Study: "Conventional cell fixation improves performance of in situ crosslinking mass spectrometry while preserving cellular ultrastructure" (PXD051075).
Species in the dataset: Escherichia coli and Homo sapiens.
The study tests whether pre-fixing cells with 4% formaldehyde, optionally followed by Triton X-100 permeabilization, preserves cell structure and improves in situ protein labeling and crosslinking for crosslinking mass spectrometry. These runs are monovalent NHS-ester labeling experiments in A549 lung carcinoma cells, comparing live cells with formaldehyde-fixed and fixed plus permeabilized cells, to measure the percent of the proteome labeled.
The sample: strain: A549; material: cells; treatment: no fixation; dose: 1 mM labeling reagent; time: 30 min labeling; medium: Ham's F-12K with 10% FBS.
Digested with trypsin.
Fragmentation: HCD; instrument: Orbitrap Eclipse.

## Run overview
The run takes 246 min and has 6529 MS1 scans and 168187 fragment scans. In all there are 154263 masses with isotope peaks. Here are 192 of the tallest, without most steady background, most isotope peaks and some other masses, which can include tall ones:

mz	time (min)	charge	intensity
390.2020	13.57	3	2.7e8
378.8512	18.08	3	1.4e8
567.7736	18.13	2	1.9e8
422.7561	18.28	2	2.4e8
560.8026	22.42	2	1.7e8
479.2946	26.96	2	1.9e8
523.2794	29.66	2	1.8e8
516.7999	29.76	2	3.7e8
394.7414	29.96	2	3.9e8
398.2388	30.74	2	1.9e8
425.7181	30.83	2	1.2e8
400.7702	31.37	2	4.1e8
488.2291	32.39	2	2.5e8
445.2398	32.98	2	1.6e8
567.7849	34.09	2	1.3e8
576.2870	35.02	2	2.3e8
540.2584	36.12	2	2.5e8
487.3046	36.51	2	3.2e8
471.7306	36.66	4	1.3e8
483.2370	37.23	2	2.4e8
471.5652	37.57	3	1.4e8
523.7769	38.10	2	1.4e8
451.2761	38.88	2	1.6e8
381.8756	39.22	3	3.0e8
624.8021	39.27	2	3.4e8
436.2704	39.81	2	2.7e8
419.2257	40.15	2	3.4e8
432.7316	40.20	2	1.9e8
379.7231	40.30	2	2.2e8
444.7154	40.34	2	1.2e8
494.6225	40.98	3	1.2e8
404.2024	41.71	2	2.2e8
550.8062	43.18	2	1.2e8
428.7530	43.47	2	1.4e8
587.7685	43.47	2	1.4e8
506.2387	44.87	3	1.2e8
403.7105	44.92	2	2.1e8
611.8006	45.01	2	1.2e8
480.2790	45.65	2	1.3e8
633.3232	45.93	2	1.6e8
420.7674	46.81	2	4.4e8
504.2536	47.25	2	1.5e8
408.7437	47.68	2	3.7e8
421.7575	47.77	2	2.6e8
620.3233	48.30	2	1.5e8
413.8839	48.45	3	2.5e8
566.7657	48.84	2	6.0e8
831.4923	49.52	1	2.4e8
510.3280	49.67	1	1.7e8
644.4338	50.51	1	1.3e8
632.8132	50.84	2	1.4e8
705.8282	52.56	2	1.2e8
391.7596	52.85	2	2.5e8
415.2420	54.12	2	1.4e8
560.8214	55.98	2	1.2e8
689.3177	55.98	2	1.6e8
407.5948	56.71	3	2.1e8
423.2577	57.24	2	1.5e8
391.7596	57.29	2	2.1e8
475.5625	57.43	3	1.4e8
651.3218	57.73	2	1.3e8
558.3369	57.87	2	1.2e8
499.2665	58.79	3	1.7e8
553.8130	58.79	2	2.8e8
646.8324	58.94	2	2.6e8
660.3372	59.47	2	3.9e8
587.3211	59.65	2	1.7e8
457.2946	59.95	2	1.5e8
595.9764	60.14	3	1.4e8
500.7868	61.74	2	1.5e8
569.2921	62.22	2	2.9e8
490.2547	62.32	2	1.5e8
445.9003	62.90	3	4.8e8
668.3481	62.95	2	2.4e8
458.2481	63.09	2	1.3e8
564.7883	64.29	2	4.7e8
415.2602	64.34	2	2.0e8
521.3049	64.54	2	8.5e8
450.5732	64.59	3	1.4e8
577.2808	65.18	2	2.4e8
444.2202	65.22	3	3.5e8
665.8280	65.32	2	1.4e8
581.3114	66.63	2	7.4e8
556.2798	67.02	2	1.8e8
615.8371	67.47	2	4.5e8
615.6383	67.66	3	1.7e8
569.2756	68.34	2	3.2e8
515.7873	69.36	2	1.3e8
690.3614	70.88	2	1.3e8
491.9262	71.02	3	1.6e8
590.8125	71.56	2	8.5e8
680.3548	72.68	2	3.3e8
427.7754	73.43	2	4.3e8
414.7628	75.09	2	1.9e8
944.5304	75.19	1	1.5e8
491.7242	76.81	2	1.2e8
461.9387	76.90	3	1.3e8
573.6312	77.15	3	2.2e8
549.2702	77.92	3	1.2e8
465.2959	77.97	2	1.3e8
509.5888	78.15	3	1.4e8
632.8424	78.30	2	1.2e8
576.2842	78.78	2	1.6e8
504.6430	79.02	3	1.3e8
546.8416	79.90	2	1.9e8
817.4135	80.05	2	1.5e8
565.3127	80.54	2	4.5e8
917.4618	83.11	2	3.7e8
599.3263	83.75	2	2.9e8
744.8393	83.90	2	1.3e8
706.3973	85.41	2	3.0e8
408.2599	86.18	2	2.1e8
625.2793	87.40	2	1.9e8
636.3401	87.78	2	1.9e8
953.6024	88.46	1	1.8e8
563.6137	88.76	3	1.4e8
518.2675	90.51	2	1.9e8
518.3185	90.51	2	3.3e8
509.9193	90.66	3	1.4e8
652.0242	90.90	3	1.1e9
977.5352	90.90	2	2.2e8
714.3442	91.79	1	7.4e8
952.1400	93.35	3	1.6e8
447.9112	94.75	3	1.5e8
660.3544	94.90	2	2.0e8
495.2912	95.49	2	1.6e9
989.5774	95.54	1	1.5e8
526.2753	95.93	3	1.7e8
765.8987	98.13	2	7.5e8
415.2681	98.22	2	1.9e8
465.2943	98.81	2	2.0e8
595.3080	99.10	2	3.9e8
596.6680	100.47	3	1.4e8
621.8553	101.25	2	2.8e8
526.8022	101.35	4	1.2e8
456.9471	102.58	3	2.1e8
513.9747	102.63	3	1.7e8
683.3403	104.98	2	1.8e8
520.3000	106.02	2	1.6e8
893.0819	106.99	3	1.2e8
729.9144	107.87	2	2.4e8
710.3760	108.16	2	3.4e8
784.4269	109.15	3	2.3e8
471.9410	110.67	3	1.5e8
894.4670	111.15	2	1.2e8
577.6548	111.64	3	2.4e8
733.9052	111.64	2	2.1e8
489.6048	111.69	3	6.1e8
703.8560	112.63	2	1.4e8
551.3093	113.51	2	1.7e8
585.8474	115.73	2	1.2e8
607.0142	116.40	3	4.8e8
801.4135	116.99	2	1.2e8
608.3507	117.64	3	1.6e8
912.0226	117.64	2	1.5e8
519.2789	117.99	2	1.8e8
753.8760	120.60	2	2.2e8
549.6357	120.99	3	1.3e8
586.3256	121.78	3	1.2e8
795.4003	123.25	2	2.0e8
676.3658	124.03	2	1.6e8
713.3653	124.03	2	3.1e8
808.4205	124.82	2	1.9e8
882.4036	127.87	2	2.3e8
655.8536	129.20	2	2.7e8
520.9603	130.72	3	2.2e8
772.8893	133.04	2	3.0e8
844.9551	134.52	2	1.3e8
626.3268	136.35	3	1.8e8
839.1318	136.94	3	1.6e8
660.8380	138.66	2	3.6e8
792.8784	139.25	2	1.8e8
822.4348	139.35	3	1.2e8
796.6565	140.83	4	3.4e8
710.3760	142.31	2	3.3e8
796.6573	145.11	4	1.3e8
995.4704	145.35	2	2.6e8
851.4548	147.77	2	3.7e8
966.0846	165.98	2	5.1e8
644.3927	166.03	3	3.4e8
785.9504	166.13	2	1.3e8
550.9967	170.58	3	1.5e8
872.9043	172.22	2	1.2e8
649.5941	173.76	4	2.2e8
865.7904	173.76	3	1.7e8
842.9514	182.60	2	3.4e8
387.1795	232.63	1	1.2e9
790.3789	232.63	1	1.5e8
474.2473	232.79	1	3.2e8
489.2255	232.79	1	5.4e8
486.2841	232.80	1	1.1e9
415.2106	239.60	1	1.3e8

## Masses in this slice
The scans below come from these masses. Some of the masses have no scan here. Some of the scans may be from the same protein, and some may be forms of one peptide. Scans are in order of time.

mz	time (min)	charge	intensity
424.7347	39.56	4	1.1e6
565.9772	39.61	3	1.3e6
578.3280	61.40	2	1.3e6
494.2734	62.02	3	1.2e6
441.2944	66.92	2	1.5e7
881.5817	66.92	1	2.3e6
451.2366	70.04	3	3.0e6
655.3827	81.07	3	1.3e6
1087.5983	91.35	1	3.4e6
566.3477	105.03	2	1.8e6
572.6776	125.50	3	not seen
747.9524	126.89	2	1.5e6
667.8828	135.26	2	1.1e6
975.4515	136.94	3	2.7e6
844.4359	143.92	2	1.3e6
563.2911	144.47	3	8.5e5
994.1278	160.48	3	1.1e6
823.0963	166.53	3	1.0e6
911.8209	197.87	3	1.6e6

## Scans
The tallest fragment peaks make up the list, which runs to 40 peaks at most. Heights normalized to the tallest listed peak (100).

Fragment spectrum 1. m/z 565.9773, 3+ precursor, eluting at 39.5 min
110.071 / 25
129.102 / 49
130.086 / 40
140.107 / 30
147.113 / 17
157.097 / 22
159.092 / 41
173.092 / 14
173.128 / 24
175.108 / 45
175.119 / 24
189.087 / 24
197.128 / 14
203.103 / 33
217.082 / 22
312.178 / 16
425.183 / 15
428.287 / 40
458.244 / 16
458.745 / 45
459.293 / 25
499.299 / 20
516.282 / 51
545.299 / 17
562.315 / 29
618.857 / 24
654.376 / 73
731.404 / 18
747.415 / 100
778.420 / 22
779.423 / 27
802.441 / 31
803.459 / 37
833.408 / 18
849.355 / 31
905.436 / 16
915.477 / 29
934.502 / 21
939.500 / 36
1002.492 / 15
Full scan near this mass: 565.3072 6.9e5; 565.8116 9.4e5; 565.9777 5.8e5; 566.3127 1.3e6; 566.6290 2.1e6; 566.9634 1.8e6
What each peak is: {"y13++": 747.415, "y12++": 654.376, "y1-H2O+": 129.102, "a2+": 175.108, "immonium W": 159.092, "y1-NH3+": 130.086, "y9+": 939.500, "b2+": 203.103, "y8+": 802.441, "y10++": 562.315, "immonium H": 110.071, "y4+": 459.293, "y11++": 618.857, "y7+": 731.404, "y1+": 147.113}
Best hit: TTWAIK[+56.0262]HAASNPSKK
Posterior probability: 0.90
Alternatives: none in contention

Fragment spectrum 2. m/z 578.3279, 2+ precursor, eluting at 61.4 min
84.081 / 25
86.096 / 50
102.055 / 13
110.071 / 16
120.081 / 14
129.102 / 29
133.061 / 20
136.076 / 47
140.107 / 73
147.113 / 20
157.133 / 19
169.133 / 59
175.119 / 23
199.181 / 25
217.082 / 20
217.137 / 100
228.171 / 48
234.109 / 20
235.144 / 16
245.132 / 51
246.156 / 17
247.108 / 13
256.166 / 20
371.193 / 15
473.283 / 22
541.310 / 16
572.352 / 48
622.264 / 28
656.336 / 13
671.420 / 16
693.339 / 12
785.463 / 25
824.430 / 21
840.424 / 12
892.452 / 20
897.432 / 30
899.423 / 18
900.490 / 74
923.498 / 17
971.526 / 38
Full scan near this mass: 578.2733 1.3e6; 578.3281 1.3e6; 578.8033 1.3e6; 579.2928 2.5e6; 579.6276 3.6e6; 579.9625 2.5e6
What each peak is: {"y8+": 900.490, "immonium L/I": 86.096, "y5+": 572.352, "a2+": 228.171, "y9+": 971.526, "y7+": 785.463, "y1+": 175.119, "y4+": 473.283, "b2+": 256.166, "a1+": 157.133, "y2+": 246.156, "y6+": 671.420, "b3+": 371.193}
Best hit: K[+56.0262]ADNVVNIAR
Posterior probability: 0.85
Alternatives: [+56.0262]-KADNVVNIAR (confidence 0.05)

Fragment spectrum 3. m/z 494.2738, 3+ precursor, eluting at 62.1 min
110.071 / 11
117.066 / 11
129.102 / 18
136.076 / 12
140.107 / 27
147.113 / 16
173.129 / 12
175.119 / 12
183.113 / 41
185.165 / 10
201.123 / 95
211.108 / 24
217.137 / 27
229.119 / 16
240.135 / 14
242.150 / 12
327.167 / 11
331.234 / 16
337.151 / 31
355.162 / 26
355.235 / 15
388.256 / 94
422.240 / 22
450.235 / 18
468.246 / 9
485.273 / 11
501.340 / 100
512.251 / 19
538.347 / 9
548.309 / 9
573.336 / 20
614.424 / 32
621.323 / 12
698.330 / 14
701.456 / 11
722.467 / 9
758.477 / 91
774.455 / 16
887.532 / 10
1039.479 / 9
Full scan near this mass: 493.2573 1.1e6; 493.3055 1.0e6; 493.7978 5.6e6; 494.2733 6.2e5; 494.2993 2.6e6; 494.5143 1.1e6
What each peak is: {"y1+": 175.119, "immonium H": 110.071, "y5+": 722.467, "y8++": 548.309, "y4+": 538.347}
Best hit: GQTVC[+57.0215]NVK[+56.0262]LLHR
Posterior probability: 0.40
Alternatives: none in contention

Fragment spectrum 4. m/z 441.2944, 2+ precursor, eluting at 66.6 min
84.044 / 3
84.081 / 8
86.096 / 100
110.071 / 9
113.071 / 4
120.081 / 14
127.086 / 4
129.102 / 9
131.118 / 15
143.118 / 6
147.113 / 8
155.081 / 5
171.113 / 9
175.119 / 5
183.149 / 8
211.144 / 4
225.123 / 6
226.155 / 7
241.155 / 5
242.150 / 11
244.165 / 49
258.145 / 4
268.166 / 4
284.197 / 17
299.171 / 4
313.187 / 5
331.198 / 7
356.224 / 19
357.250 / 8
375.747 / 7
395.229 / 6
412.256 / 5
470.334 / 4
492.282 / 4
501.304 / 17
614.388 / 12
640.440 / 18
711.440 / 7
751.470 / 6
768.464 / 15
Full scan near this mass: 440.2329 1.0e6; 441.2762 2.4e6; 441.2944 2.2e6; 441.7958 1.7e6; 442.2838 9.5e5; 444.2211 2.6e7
What each peak is: {"immonium L/I": 86.096, "y2+": 244.165, "y5+": 640.440, "int K[+56.0262]V": 284.197, "b2+": 242.150, "y1-H2O+": 129.102, "immonium K-NH3": 84.081, "int IP-CO": 183.149, "y1+": 147.113, "y3+": 357.250, "y2-H2O+": 226.155, "b2-NH3+": 225.123, "int IP": 211.144, "immonium Q-NH3": 84.044}
Best hit: QIK[+56.0262]VIPK
Posterior probability: 0.90
Alternatives: none in contention

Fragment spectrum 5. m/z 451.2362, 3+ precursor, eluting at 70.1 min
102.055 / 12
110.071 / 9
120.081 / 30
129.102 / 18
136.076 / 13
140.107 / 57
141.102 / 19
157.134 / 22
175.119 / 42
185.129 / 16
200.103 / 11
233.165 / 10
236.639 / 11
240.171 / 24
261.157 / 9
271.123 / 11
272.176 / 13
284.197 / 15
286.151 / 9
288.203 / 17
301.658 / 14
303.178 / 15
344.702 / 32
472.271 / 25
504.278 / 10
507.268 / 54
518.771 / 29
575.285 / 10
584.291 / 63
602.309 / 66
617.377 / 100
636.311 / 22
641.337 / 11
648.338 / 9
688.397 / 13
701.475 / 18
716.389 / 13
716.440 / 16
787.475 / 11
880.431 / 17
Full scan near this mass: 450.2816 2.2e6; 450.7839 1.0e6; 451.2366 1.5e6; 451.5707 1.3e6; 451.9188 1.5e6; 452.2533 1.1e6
What each peak is: {"y9++": 584.291, "y4+": 507.268, "y1+": 175.119, "immonium F": 120.081, "y8++": 518.771, "b3+": 472.271, "y5+": 636.311, "a1+": 157.134, "y7+": 880.431, "b1+": 185.129, "y2+": 303.178, "b5+": 716.389, "a5+": 688.397, "immonium E": 102.055, "b3++": 236.639, "y9-H2O++": 575.285, "y2-NH3+": 286.151}
Best hit: [+56.0262]-KMRPFEGFQR
Posterior probability: 0.75
Alternatives: K[+56.0262]MRPFEGFQR (confidence 0.10)

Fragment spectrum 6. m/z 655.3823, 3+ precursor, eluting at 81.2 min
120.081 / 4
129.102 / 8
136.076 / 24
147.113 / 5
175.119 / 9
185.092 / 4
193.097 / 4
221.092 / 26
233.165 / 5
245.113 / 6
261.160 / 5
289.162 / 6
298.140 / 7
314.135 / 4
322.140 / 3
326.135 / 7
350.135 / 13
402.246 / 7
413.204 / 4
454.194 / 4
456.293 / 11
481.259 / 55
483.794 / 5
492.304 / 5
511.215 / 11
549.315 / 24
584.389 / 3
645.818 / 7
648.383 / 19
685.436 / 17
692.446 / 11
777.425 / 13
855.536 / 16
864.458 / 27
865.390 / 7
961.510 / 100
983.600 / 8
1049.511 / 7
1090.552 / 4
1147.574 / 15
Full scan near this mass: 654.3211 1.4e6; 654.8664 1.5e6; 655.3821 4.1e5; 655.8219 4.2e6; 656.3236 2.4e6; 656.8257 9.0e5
What each peak is: {"immonium Y": 136.076, "y6+": 692.446, "y1-H2O+": 129.102, "y1+": 147.113}
Best hit: IQKEALGGQALYPHVLVK
Posterior probability: 0.60
Alternatives: none in contention
Further peaks fit a co-eluting peptide: YGEPSEVFINR, 2+, precursor 655.82. Ions: y1+ 175.119, b2+ 221.092, y2+ 289.162, b3+ 350.135, y3+ 402.246, y4+ 549.315, y5+ 648.383, y6+ 777.425, y7+ 864.458, y8+ 961.510, y9+ 1090.552, y10+ 1147.574

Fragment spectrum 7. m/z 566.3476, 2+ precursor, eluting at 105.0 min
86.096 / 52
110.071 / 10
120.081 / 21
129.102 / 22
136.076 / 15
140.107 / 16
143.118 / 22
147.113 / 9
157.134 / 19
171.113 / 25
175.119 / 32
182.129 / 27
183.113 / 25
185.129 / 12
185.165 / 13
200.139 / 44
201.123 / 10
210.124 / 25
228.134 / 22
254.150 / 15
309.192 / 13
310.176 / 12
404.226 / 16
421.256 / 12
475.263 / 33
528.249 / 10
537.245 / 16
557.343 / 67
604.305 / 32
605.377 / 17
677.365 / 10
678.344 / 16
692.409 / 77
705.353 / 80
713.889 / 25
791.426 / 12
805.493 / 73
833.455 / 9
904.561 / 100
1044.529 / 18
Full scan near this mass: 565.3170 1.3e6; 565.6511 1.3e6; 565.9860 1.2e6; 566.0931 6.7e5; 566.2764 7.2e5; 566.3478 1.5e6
What each peak is: {"y7+": 904.561, "y5+": 692.409, "y6+": 805.493, "precursor-H2O++": 557.343, "immonium L/I": 86.096, "a2+": 200.139, "y1+": 175.119, "int LS-H2O": 183.113, "b2-H2O+": 210.124, "b2+": 228.134, "immonium F": 120.081, "y4+": 605.377, "y3-NH3+": 404.226, "b3-H2O+": 309.192, "y3+": 421.256, "b3-NH3+": 310.176, "int LS": 201.123}
Best hit: QVVLSK[+56.0262]FVR
Posterior probability: 0.90
Alternatives: none in contention

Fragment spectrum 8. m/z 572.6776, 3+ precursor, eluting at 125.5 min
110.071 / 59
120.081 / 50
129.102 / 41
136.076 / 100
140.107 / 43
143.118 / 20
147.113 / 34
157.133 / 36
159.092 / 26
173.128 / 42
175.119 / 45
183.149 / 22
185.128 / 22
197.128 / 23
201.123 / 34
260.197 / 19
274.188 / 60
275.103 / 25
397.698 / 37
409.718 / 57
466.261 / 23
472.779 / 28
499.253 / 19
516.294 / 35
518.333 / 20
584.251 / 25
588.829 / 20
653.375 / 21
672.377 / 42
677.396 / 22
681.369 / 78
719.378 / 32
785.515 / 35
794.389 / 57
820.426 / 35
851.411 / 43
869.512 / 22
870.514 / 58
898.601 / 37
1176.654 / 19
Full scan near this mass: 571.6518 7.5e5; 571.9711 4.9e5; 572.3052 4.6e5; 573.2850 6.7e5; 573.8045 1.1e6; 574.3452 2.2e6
What each peak is: {"b6+": 681.369, "immonium H": 110.071, "b7++": 409.718, "b11++": 672.377, "y1-H2O+": 129.102, "y7+": 898.601, "y6+": 785.515, "y1+": 147.113, "b8++": 466.261, "a6+": 653.375, "y8++": 518.333, "y2+": 260.197}
Best hit: RQPEAVHLLDK[+56.0262]ILK
Posterior probability: 0.35
Alternatives: none in contention

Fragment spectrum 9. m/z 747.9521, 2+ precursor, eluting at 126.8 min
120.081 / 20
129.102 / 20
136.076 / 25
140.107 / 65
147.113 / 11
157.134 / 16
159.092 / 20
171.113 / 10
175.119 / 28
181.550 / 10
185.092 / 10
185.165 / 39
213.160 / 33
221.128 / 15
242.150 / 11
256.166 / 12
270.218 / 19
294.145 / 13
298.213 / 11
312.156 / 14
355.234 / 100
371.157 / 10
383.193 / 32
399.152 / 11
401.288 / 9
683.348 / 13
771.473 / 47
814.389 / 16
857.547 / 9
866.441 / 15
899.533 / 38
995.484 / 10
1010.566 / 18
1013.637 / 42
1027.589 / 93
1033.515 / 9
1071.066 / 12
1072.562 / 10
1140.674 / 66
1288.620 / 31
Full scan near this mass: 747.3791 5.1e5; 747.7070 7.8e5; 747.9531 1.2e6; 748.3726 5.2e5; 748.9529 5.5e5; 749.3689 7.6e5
What each peak is: {"b3+": 355.234, "y9+": 1027.589, "y10+": 1140.674, "y7+": 771.473, "y8+": 899.533, "y1+": 175.119, "int K[+56.0262]I-CO": 270.218, "y9-NH3+": 1010.566, "int AK[+56.0262]": 256.166, "int K[+56.0262]I": 298.213, "int IQ": 242.150, "b2+": 171.113, "y3+": 401.288}
Best hit: VAK[+56.0262]IQQGALELLR
Posterior probability: 0.90
Alternatives: none in contention

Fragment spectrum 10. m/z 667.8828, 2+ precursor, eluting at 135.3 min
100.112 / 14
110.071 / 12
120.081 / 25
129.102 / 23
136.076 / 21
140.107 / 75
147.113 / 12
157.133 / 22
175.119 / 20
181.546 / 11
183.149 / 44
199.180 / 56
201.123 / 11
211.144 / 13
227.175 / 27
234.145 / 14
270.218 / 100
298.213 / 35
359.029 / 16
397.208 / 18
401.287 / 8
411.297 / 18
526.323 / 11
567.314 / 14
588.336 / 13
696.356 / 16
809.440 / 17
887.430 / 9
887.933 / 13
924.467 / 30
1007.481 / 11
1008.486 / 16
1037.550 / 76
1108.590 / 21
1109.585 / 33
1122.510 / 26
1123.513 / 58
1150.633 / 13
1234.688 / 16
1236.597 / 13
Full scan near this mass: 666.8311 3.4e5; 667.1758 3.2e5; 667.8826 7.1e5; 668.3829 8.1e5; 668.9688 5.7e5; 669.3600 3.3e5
What each peak is: {"a2+": 270.218, "y9+": 1037.550, "int LL-CO": 199.180, "b2+": 298.213, "y8+": 924.467, "int LL": 227.175, "y1-H2O+": 129.102, "a1+": 157.133, "immonium Y": 136.076, "y3+": 397.208, "b3+": 411.297, "y7+": 809.440, "y6+": 696.356, "y2+": 234.145, "y5+": 567.314, "y10+": 1150.633, "y1+": 147.113, "b4+": 526.323}
Best hit: K[+56.0262]LLDIEGLYSK
Posterior probability: 0.90
Alternatives: none in contention

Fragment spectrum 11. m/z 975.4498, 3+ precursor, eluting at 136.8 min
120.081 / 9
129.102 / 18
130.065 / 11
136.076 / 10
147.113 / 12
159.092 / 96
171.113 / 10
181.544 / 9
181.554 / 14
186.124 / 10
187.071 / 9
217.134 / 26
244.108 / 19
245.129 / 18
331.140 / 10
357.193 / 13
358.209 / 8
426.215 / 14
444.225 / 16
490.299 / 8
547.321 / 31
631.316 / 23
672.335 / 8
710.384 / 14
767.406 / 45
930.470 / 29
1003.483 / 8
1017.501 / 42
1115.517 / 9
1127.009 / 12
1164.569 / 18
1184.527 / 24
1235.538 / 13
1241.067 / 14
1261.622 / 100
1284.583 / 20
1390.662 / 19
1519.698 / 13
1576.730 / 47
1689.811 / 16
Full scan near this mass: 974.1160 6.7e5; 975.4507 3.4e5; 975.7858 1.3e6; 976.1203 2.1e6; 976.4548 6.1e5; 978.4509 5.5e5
What each peak is: {"y12+": 1261.622, "immonium W": 159.092, "y15+": 1576.730, "y8+": 767.406, "y10+": 1017.501, "y6+": 547.321, "y9+": 930.470, "int PF-CO": 217.134, "y22++": 1184.527, "y12++": 631.316, "y24++": 1284.583, "int GW": 244.108, "y13+": 1390.662, "y1-H2O+": 129.102, "int PF": 245.129, "y11+": 1164.569, "y16+": 1689.811, "b4+": 444.225, "y23++": 1241.067, "b4-H2O+": 426.215, "y7+": 710.384, "y14+": 1519.698, "b3+": 357.193, "b11+": 1235.538, "y21++": 1127.009, "y1+": 147.113, "int GK": 186.124, "immonium Y": 136.076, "b2+": 171.113, "int GWS": 331.140, "int GE": 187.071, "immonium F": 120.081, "y19++": 1003.483, "b6+": 672.335, "y5+": 490.299}
Best hit: IGWSLDSC[+57.0215]STQLGEEPFSYGYGGTGKK
Posterior probability: 0.99
Alternatives: none in contention

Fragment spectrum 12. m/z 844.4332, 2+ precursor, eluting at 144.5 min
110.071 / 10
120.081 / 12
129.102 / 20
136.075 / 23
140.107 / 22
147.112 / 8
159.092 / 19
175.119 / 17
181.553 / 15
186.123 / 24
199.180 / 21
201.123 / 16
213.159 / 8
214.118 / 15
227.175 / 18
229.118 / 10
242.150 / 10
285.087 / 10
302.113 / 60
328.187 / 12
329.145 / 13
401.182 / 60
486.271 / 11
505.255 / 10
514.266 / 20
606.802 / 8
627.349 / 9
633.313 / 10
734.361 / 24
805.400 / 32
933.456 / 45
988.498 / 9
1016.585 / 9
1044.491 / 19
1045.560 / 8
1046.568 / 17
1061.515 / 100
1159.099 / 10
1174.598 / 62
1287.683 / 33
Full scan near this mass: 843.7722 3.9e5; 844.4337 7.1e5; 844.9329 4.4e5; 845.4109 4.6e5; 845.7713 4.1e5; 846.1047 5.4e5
What each peak is: {"y9+": 1061.515, "y10+": 1174.598, "b2+": 302.113, "b3+": 401.182, "y8+": 933.456, "y11+": 1287.683, "y7+": 805.400, "y6+": 734.361, "int LI-CO": 199.180, "b4+": 514.266, "y9-NH3+": 1044.491, "immonium W": 159.092, "int LI": 227.175, "y1+": 175.119, "int DVL": 328.187, "a4+": 486.271, "int IQ": 242.150, "y5+": 633.313, "y4+": 505.255, "b5+": 627.349, "int VL": 213.159}
Best hit: WDVLIQQATQCLNR
Posterior probability: 0.99
Alternatives: none in contention

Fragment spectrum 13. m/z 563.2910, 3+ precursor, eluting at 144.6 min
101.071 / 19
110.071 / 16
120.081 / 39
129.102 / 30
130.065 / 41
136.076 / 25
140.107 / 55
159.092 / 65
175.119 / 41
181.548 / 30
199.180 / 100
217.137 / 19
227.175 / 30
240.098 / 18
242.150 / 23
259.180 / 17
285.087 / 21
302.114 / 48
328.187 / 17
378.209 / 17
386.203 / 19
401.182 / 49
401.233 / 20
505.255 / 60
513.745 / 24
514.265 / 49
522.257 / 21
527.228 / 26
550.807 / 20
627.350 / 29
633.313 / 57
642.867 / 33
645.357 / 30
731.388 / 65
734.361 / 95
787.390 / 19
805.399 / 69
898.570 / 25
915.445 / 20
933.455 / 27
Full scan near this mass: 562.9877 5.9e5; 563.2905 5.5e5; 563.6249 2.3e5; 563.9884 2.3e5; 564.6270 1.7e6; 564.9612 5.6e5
Same neutral mass as scan 12, in a different charge state and at about the same time. Shared peaks include that scan's b4+, b5+, y1+, y4+, y5+, y6+, y7+ and y8+.
What each peak is: {"int LI-CO": 199.180, "y6+": 734.361, "y7+": 805.399, "immonium W": 159.092, "y4+": 505.255, "y5+": 633.313, "b4+": 514.265, "b3+": 401.182, "b2+": 302.114, "y1+": 175.119, "int LI": 227.175, "b5+": 627.350, "y8+": 933.455, "int IQ": 242.150, "y9-H2O++": 522.257, "y8-H2O+": 915.445, "y7-H2O+": 787.390, "immonium Q": 101.071, "int DVL": 328.187}
Best hit: WDVLIQQATQCLNR
Posterior probability: 0.99
Alternatives: none in contention

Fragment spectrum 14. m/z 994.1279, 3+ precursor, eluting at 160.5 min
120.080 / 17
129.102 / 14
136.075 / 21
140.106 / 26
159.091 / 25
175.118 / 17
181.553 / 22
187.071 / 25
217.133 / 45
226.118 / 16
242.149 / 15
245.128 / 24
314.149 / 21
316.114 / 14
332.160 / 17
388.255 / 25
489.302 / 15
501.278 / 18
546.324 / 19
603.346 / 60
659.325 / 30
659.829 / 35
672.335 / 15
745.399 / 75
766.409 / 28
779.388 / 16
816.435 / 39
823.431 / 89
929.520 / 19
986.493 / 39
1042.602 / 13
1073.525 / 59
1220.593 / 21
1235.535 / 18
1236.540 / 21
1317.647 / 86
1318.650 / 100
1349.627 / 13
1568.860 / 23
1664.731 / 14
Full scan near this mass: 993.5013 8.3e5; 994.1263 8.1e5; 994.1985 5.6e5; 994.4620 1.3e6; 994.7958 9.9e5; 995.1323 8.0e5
What each peak is: {"y12+ iso1": 1318.650, "y8+": 823.431, "y12+": 1317.647, "y6+": 603.346, "y10+": 1073.525, "int PF-CO": 217.133, "y9+": 986.493, "y12++ iso1": 659.829, "y12++": 659.325, "y7+": 766.409, "immonium W": 159.091, "y3+": 388.255, "int GE": 187.071, "int PF": 245.128, "y11+": 1220.593, "int PFS-H2O": 314.149, "b11+ iso1": 1236.540, "immonium Y": 136.075, "y5+": 546.324, "b11+": 1235.535, "int PFS": 332.160, "immonium F": 120.080, "int QL": 242.149, "y4+": 489.302, "b6+": 672.335, "int GEE": 316.114, "y1-H2O+": 129.102}
Best hit: IGWSLDSC[+57.0215]STQLGEEPFSYGYGGTGK[+56.0262]K
Posterior probability: 0.40
Alternatives: none in contention

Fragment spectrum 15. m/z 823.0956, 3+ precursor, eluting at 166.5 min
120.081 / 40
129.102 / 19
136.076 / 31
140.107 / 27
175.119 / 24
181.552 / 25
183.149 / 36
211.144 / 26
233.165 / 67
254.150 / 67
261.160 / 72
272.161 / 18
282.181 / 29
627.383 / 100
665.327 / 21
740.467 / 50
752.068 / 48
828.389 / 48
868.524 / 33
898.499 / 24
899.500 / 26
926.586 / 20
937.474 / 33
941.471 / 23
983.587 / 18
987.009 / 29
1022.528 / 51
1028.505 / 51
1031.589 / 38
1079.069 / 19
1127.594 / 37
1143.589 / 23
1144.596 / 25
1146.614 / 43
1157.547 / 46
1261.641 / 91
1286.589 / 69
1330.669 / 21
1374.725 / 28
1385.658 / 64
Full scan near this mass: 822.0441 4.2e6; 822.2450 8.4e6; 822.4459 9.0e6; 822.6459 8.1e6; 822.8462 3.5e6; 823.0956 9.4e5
What each peak is: {"immonium Y": 136.076, "y9+ iso1": 1144.596, "y9+": 1143.589, "y1-H2O+": 129.102}
Best hit: [+42.0106]-ATPLAVNSAASLWGPYKDIWHK
Posterior probability: 0.60
Alternatives: DGLGFC[+57.0215]ALIHRHRPELIDYGK (confidence 0.05)
Further peaks fit a co-eluting peptide: IFVEESIYDEFVR, 2+, precursor 823.41. Ions: y1+ 175.119, b2+ 261.160, y5+ 665.327, y6+ 828.389, y7+ 941.471, y8+ 1028.505, y9+ 1157.547, y10+ 1286.589, y11+ 1385.658

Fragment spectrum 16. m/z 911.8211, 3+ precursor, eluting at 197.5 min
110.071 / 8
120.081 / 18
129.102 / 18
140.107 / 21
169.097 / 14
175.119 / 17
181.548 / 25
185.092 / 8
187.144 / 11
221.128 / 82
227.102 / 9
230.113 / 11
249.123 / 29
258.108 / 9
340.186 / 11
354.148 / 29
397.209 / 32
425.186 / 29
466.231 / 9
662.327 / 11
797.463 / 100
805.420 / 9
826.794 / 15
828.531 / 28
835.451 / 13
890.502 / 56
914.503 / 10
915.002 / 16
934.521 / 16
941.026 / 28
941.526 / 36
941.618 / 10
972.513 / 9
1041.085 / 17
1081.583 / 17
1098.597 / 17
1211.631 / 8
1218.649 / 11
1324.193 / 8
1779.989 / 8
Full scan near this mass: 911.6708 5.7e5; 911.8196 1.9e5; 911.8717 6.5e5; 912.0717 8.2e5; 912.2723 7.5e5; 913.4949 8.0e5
What each peak is: none made
Best hit: no peptide assigned

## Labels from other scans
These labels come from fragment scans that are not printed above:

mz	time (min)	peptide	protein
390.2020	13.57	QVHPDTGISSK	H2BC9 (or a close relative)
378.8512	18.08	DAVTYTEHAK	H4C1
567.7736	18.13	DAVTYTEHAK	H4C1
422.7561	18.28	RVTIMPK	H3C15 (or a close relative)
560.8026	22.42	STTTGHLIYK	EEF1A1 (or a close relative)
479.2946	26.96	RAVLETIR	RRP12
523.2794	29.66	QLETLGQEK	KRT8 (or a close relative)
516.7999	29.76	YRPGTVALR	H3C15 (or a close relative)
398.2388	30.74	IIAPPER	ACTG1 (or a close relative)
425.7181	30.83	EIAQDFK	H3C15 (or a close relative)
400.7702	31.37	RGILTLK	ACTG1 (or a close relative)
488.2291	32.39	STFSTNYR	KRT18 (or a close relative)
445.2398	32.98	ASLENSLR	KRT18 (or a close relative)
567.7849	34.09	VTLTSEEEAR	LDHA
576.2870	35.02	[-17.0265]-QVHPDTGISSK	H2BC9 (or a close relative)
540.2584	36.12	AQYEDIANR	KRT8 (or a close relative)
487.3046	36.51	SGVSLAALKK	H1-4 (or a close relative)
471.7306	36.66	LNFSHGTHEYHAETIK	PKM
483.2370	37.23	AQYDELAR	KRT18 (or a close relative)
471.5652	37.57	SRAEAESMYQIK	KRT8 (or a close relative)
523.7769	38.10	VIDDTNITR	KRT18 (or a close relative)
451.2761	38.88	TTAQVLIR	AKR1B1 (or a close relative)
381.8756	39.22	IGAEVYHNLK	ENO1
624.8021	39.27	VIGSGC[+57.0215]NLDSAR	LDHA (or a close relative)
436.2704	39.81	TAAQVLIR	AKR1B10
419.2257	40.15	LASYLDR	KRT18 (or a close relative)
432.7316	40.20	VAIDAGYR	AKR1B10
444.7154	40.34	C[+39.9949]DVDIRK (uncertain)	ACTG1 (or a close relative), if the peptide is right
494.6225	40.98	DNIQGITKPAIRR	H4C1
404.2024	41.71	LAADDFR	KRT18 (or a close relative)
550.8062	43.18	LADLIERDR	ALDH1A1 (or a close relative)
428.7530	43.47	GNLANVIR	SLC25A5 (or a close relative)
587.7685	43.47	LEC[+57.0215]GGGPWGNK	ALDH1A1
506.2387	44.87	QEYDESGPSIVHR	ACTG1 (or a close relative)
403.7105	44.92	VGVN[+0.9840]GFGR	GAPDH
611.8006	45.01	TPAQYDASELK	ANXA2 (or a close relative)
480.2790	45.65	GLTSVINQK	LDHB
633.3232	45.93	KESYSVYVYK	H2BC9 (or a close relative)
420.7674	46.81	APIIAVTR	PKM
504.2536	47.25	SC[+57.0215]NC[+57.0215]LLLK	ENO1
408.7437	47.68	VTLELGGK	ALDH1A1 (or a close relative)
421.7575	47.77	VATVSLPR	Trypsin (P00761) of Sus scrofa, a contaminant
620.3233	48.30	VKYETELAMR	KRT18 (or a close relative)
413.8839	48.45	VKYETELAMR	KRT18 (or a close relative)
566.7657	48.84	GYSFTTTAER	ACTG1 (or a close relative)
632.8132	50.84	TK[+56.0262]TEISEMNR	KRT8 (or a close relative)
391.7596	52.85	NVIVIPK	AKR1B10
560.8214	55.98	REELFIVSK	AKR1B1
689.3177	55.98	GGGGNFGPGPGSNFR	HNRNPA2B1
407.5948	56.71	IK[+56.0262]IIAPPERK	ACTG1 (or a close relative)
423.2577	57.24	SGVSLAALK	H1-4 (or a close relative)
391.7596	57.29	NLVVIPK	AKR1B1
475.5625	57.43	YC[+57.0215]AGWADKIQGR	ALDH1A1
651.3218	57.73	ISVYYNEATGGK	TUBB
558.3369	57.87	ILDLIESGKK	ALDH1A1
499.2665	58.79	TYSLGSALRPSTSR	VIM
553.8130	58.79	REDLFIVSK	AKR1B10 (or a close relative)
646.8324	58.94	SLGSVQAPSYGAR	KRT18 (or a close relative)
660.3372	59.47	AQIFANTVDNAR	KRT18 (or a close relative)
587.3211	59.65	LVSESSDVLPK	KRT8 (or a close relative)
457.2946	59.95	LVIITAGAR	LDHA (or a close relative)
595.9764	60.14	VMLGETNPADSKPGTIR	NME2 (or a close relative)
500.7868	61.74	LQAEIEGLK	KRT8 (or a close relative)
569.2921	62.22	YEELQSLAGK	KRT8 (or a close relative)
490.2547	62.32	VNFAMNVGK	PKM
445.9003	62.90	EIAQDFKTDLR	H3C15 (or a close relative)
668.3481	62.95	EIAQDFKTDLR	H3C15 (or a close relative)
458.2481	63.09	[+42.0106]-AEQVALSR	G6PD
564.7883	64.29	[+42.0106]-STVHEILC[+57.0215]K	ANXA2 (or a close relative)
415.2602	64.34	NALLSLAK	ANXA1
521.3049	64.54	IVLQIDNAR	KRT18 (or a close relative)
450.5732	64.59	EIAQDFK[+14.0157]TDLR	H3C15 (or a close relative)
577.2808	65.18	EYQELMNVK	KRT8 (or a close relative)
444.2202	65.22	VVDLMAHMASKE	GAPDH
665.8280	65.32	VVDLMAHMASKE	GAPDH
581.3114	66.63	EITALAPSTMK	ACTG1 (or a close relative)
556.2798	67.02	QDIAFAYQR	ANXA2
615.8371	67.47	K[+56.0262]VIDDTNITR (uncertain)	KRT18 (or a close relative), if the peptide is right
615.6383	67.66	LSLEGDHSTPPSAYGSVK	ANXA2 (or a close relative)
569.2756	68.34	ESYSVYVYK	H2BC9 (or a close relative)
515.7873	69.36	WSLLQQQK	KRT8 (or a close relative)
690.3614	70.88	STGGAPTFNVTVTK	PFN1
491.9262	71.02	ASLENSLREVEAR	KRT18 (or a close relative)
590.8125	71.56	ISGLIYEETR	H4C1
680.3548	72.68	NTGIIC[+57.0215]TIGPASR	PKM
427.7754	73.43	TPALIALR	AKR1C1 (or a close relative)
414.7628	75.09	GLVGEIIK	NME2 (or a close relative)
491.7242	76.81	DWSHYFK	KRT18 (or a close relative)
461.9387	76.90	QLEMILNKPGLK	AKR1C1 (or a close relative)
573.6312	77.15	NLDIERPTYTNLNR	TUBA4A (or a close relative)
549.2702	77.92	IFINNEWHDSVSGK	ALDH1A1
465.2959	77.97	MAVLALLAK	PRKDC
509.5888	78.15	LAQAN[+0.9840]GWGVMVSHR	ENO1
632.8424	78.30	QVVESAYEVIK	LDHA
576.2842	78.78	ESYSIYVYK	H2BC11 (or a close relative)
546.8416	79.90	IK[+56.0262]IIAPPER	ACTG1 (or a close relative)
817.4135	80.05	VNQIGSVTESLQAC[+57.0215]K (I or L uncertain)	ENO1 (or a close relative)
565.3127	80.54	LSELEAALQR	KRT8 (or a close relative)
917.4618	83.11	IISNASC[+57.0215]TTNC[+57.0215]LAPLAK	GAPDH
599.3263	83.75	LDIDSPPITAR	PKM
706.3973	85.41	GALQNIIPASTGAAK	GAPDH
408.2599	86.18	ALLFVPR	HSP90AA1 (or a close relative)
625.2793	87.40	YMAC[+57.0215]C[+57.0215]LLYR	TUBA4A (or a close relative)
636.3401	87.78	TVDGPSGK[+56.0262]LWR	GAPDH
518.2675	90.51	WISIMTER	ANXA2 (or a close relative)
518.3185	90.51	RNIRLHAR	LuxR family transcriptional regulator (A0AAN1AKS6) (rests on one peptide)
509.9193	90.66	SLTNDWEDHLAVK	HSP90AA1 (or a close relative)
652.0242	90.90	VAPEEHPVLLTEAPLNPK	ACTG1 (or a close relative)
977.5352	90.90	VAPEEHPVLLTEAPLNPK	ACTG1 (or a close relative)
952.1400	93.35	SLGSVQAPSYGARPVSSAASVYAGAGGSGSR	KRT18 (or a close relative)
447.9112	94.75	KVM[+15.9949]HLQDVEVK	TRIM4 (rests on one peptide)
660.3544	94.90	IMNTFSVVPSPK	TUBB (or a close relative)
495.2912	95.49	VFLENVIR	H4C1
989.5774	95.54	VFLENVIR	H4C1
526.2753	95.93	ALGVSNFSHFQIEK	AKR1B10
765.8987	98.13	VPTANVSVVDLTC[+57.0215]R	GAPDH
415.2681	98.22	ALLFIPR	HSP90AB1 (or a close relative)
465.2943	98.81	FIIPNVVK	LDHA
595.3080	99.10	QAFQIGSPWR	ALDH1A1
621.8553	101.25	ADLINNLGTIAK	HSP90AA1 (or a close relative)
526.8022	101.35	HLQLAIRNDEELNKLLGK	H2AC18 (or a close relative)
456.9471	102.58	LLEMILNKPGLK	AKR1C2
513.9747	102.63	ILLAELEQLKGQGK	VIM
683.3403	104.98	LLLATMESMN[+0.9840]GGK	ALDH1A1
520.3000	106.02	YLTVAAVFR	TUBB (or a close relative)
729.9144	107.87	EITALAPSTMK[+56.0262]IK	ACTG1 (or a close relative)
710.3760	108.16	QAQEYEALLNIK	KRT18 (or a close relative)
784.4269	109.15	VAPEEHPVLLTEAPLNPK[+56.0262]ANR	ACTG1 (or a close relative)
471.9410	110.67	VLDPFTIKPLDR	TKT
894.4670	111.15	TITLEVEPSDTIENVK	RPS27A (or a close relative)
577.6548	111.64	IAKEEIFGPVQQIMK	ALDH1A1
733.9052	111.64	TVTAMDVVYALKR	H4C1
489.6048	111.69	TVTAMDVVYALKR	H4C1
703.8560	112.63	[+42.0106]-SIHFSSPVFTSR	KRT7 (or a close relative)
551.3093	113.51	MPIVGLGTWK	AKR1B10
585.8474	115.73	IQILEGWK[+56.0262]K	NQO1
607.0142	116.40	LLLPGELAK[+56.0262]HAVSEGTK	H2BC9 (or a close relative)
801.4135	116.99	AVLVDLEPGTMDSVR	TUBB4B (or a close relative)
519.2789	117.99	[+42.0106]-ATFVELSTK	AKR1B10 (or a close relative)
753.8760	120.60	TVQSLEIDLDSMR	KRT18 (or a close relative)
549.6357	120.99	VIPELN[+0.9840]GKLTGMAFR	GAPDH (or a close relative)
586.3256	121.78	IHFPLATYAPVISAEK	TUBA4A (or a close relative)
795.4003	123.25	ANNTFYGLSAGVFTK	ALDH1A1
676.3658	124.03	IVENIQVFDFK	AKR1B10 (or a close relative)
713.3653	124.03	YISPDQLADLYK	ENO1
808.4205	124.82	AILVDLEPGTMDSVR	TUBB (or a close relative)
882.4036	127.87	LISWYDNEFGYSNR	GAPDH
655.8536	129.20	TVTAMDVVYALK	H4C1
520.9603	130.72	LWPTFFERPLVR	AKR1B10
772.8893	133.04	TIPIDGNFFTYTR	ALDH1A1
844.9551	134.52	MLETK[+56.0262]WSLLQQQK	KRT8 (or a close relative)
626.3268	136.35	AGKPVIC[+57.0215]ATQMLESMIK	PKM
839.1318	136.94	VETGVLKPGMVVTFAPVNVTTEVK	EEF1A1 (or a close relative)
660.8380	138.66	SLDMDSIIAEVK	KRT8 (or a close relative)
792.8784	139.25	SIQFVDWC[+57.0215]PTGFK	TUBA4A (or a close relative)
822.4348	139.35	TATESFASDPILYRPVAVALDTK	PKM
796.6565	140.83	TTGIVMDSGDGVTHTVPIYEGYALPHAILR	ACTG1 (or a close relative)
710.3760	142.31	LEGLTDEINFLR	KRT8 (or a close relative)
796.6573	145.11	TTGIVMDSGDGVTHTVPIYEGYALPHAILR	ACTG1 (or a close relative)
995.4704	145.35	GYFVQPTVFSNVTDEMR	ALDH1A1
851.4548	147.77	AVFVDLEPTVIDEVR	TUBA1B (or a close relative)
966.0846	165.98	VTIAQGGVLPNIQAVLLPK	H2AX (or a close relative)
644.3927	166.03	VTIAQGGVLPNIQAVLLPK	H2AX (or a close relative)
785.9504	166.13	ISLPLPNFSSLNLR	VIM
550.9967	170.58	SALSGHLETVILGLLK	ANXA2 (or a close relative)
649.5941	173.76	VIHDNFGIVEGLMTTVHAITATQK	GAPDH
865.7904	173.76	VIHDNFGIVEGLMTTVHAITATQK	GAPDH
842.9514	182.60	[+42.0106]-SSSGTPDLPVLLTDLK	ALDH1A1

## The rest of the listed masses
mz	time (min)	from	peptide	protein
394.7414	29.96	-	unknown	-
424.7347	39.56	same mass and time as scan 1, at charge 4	TTWAIK[+56.0262]HAASNPSKK	HNRNPUL1
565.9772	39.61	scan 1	TTWAIK[+56.0262]HAASNPSKK	HNRNPUL1
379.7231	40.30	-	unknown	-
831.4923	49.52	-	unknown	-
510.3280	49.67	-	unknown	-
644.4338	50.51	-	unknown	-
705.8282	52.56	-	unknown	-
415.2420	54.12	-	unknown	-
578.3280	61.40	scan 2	K[+56.0262]ADNVVNIAR (site uncertain)	NUP205
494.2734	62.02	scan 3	GQTVC[+57.0215]NVK[+56.0262]LLHR (only a guess)	NUP205, if the peptide is right
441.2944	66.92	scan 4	QIK[+56.0262]VIPK	PABPN1 (or a close relative)
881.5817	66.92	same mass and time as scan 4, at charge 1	QIK[+56.0262]VIPK	PABPN1 (or a close relative)
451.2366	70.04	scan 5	[+56.0262]-KMRPFEGFQR (site uncertain)	HNRNPUL1
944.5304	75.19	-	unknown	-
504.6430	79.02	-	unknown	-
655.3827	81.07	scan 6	IQKEALGGQALYPHVLVK (uncertain)	HNRNPUL1, if the peptide is right
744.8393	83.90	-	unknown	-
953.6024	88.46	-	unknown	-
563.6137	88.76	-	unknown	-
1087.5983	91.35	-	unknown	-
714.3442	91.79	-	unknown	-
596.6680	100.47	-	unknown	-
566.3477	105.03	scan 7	QVVLSK[+56.0262]FVR	NUP205
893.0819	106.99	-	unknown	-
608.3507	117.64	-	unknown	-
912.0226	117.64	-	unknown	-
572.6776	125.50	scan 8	RQPEAVHLLDK[+56.0262]ILK (only a guess)	NUP205, if the peptide is right
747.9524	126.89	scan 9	VAK[+56.0262]IQQGALELLR	NUP205
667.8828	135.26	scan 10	K[+56.0262]LLDIEGLYSK	NUP205
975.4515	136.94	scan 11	IGWSLDSC[+57.0215]STQLGEEPFSYGYGGTGKK	HNRNPUL1
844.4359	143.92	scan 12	WDVLIQQATQCLNR	HNRNPUL1
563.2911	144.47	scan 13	WDVLIQQATQCLNR	HNRNPUL1
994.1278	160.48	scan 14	IGWSLDSC[+57.0215]STQLGEEPFSYGYGGTGK[+56.0262]K (only a guess)	HNRNPUL1, if the peptide is right
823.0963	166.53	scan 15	[+42.0106]-ATPLAVNSAASLWGPYKDIWHK (uncertain)	NUP205, if the peptide is right
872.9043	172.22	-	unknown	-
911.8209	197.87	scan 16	unknown	-
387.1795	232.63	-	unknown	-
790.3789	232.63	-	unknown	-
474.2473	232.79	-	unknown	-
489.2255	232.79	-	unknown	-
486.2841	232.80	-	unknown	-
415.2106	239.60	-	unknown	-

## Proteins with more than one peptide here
- Scans 1, 5, 11, 12 and 13: 4 peptides of Heterogeneous nuclear ribonucleoprotein U-like protein 1 (HNRNPUL1, Q9BUJ2). These scans cover residues 284-310, 435-449, 477-490 and 517-526 of its 856 residues. Scans 6 and 14 may belong here too.
- Scans 2, 7, 9 and 10: 4 peptides of Nuclear pore complex protein Nup205 (NUP205, Q92621). These scans cover residues 491-499, 892-901, 1563-1575 and 1978-1988 of its 2012 residues. Scans 3, 8 and 15 may belong here too.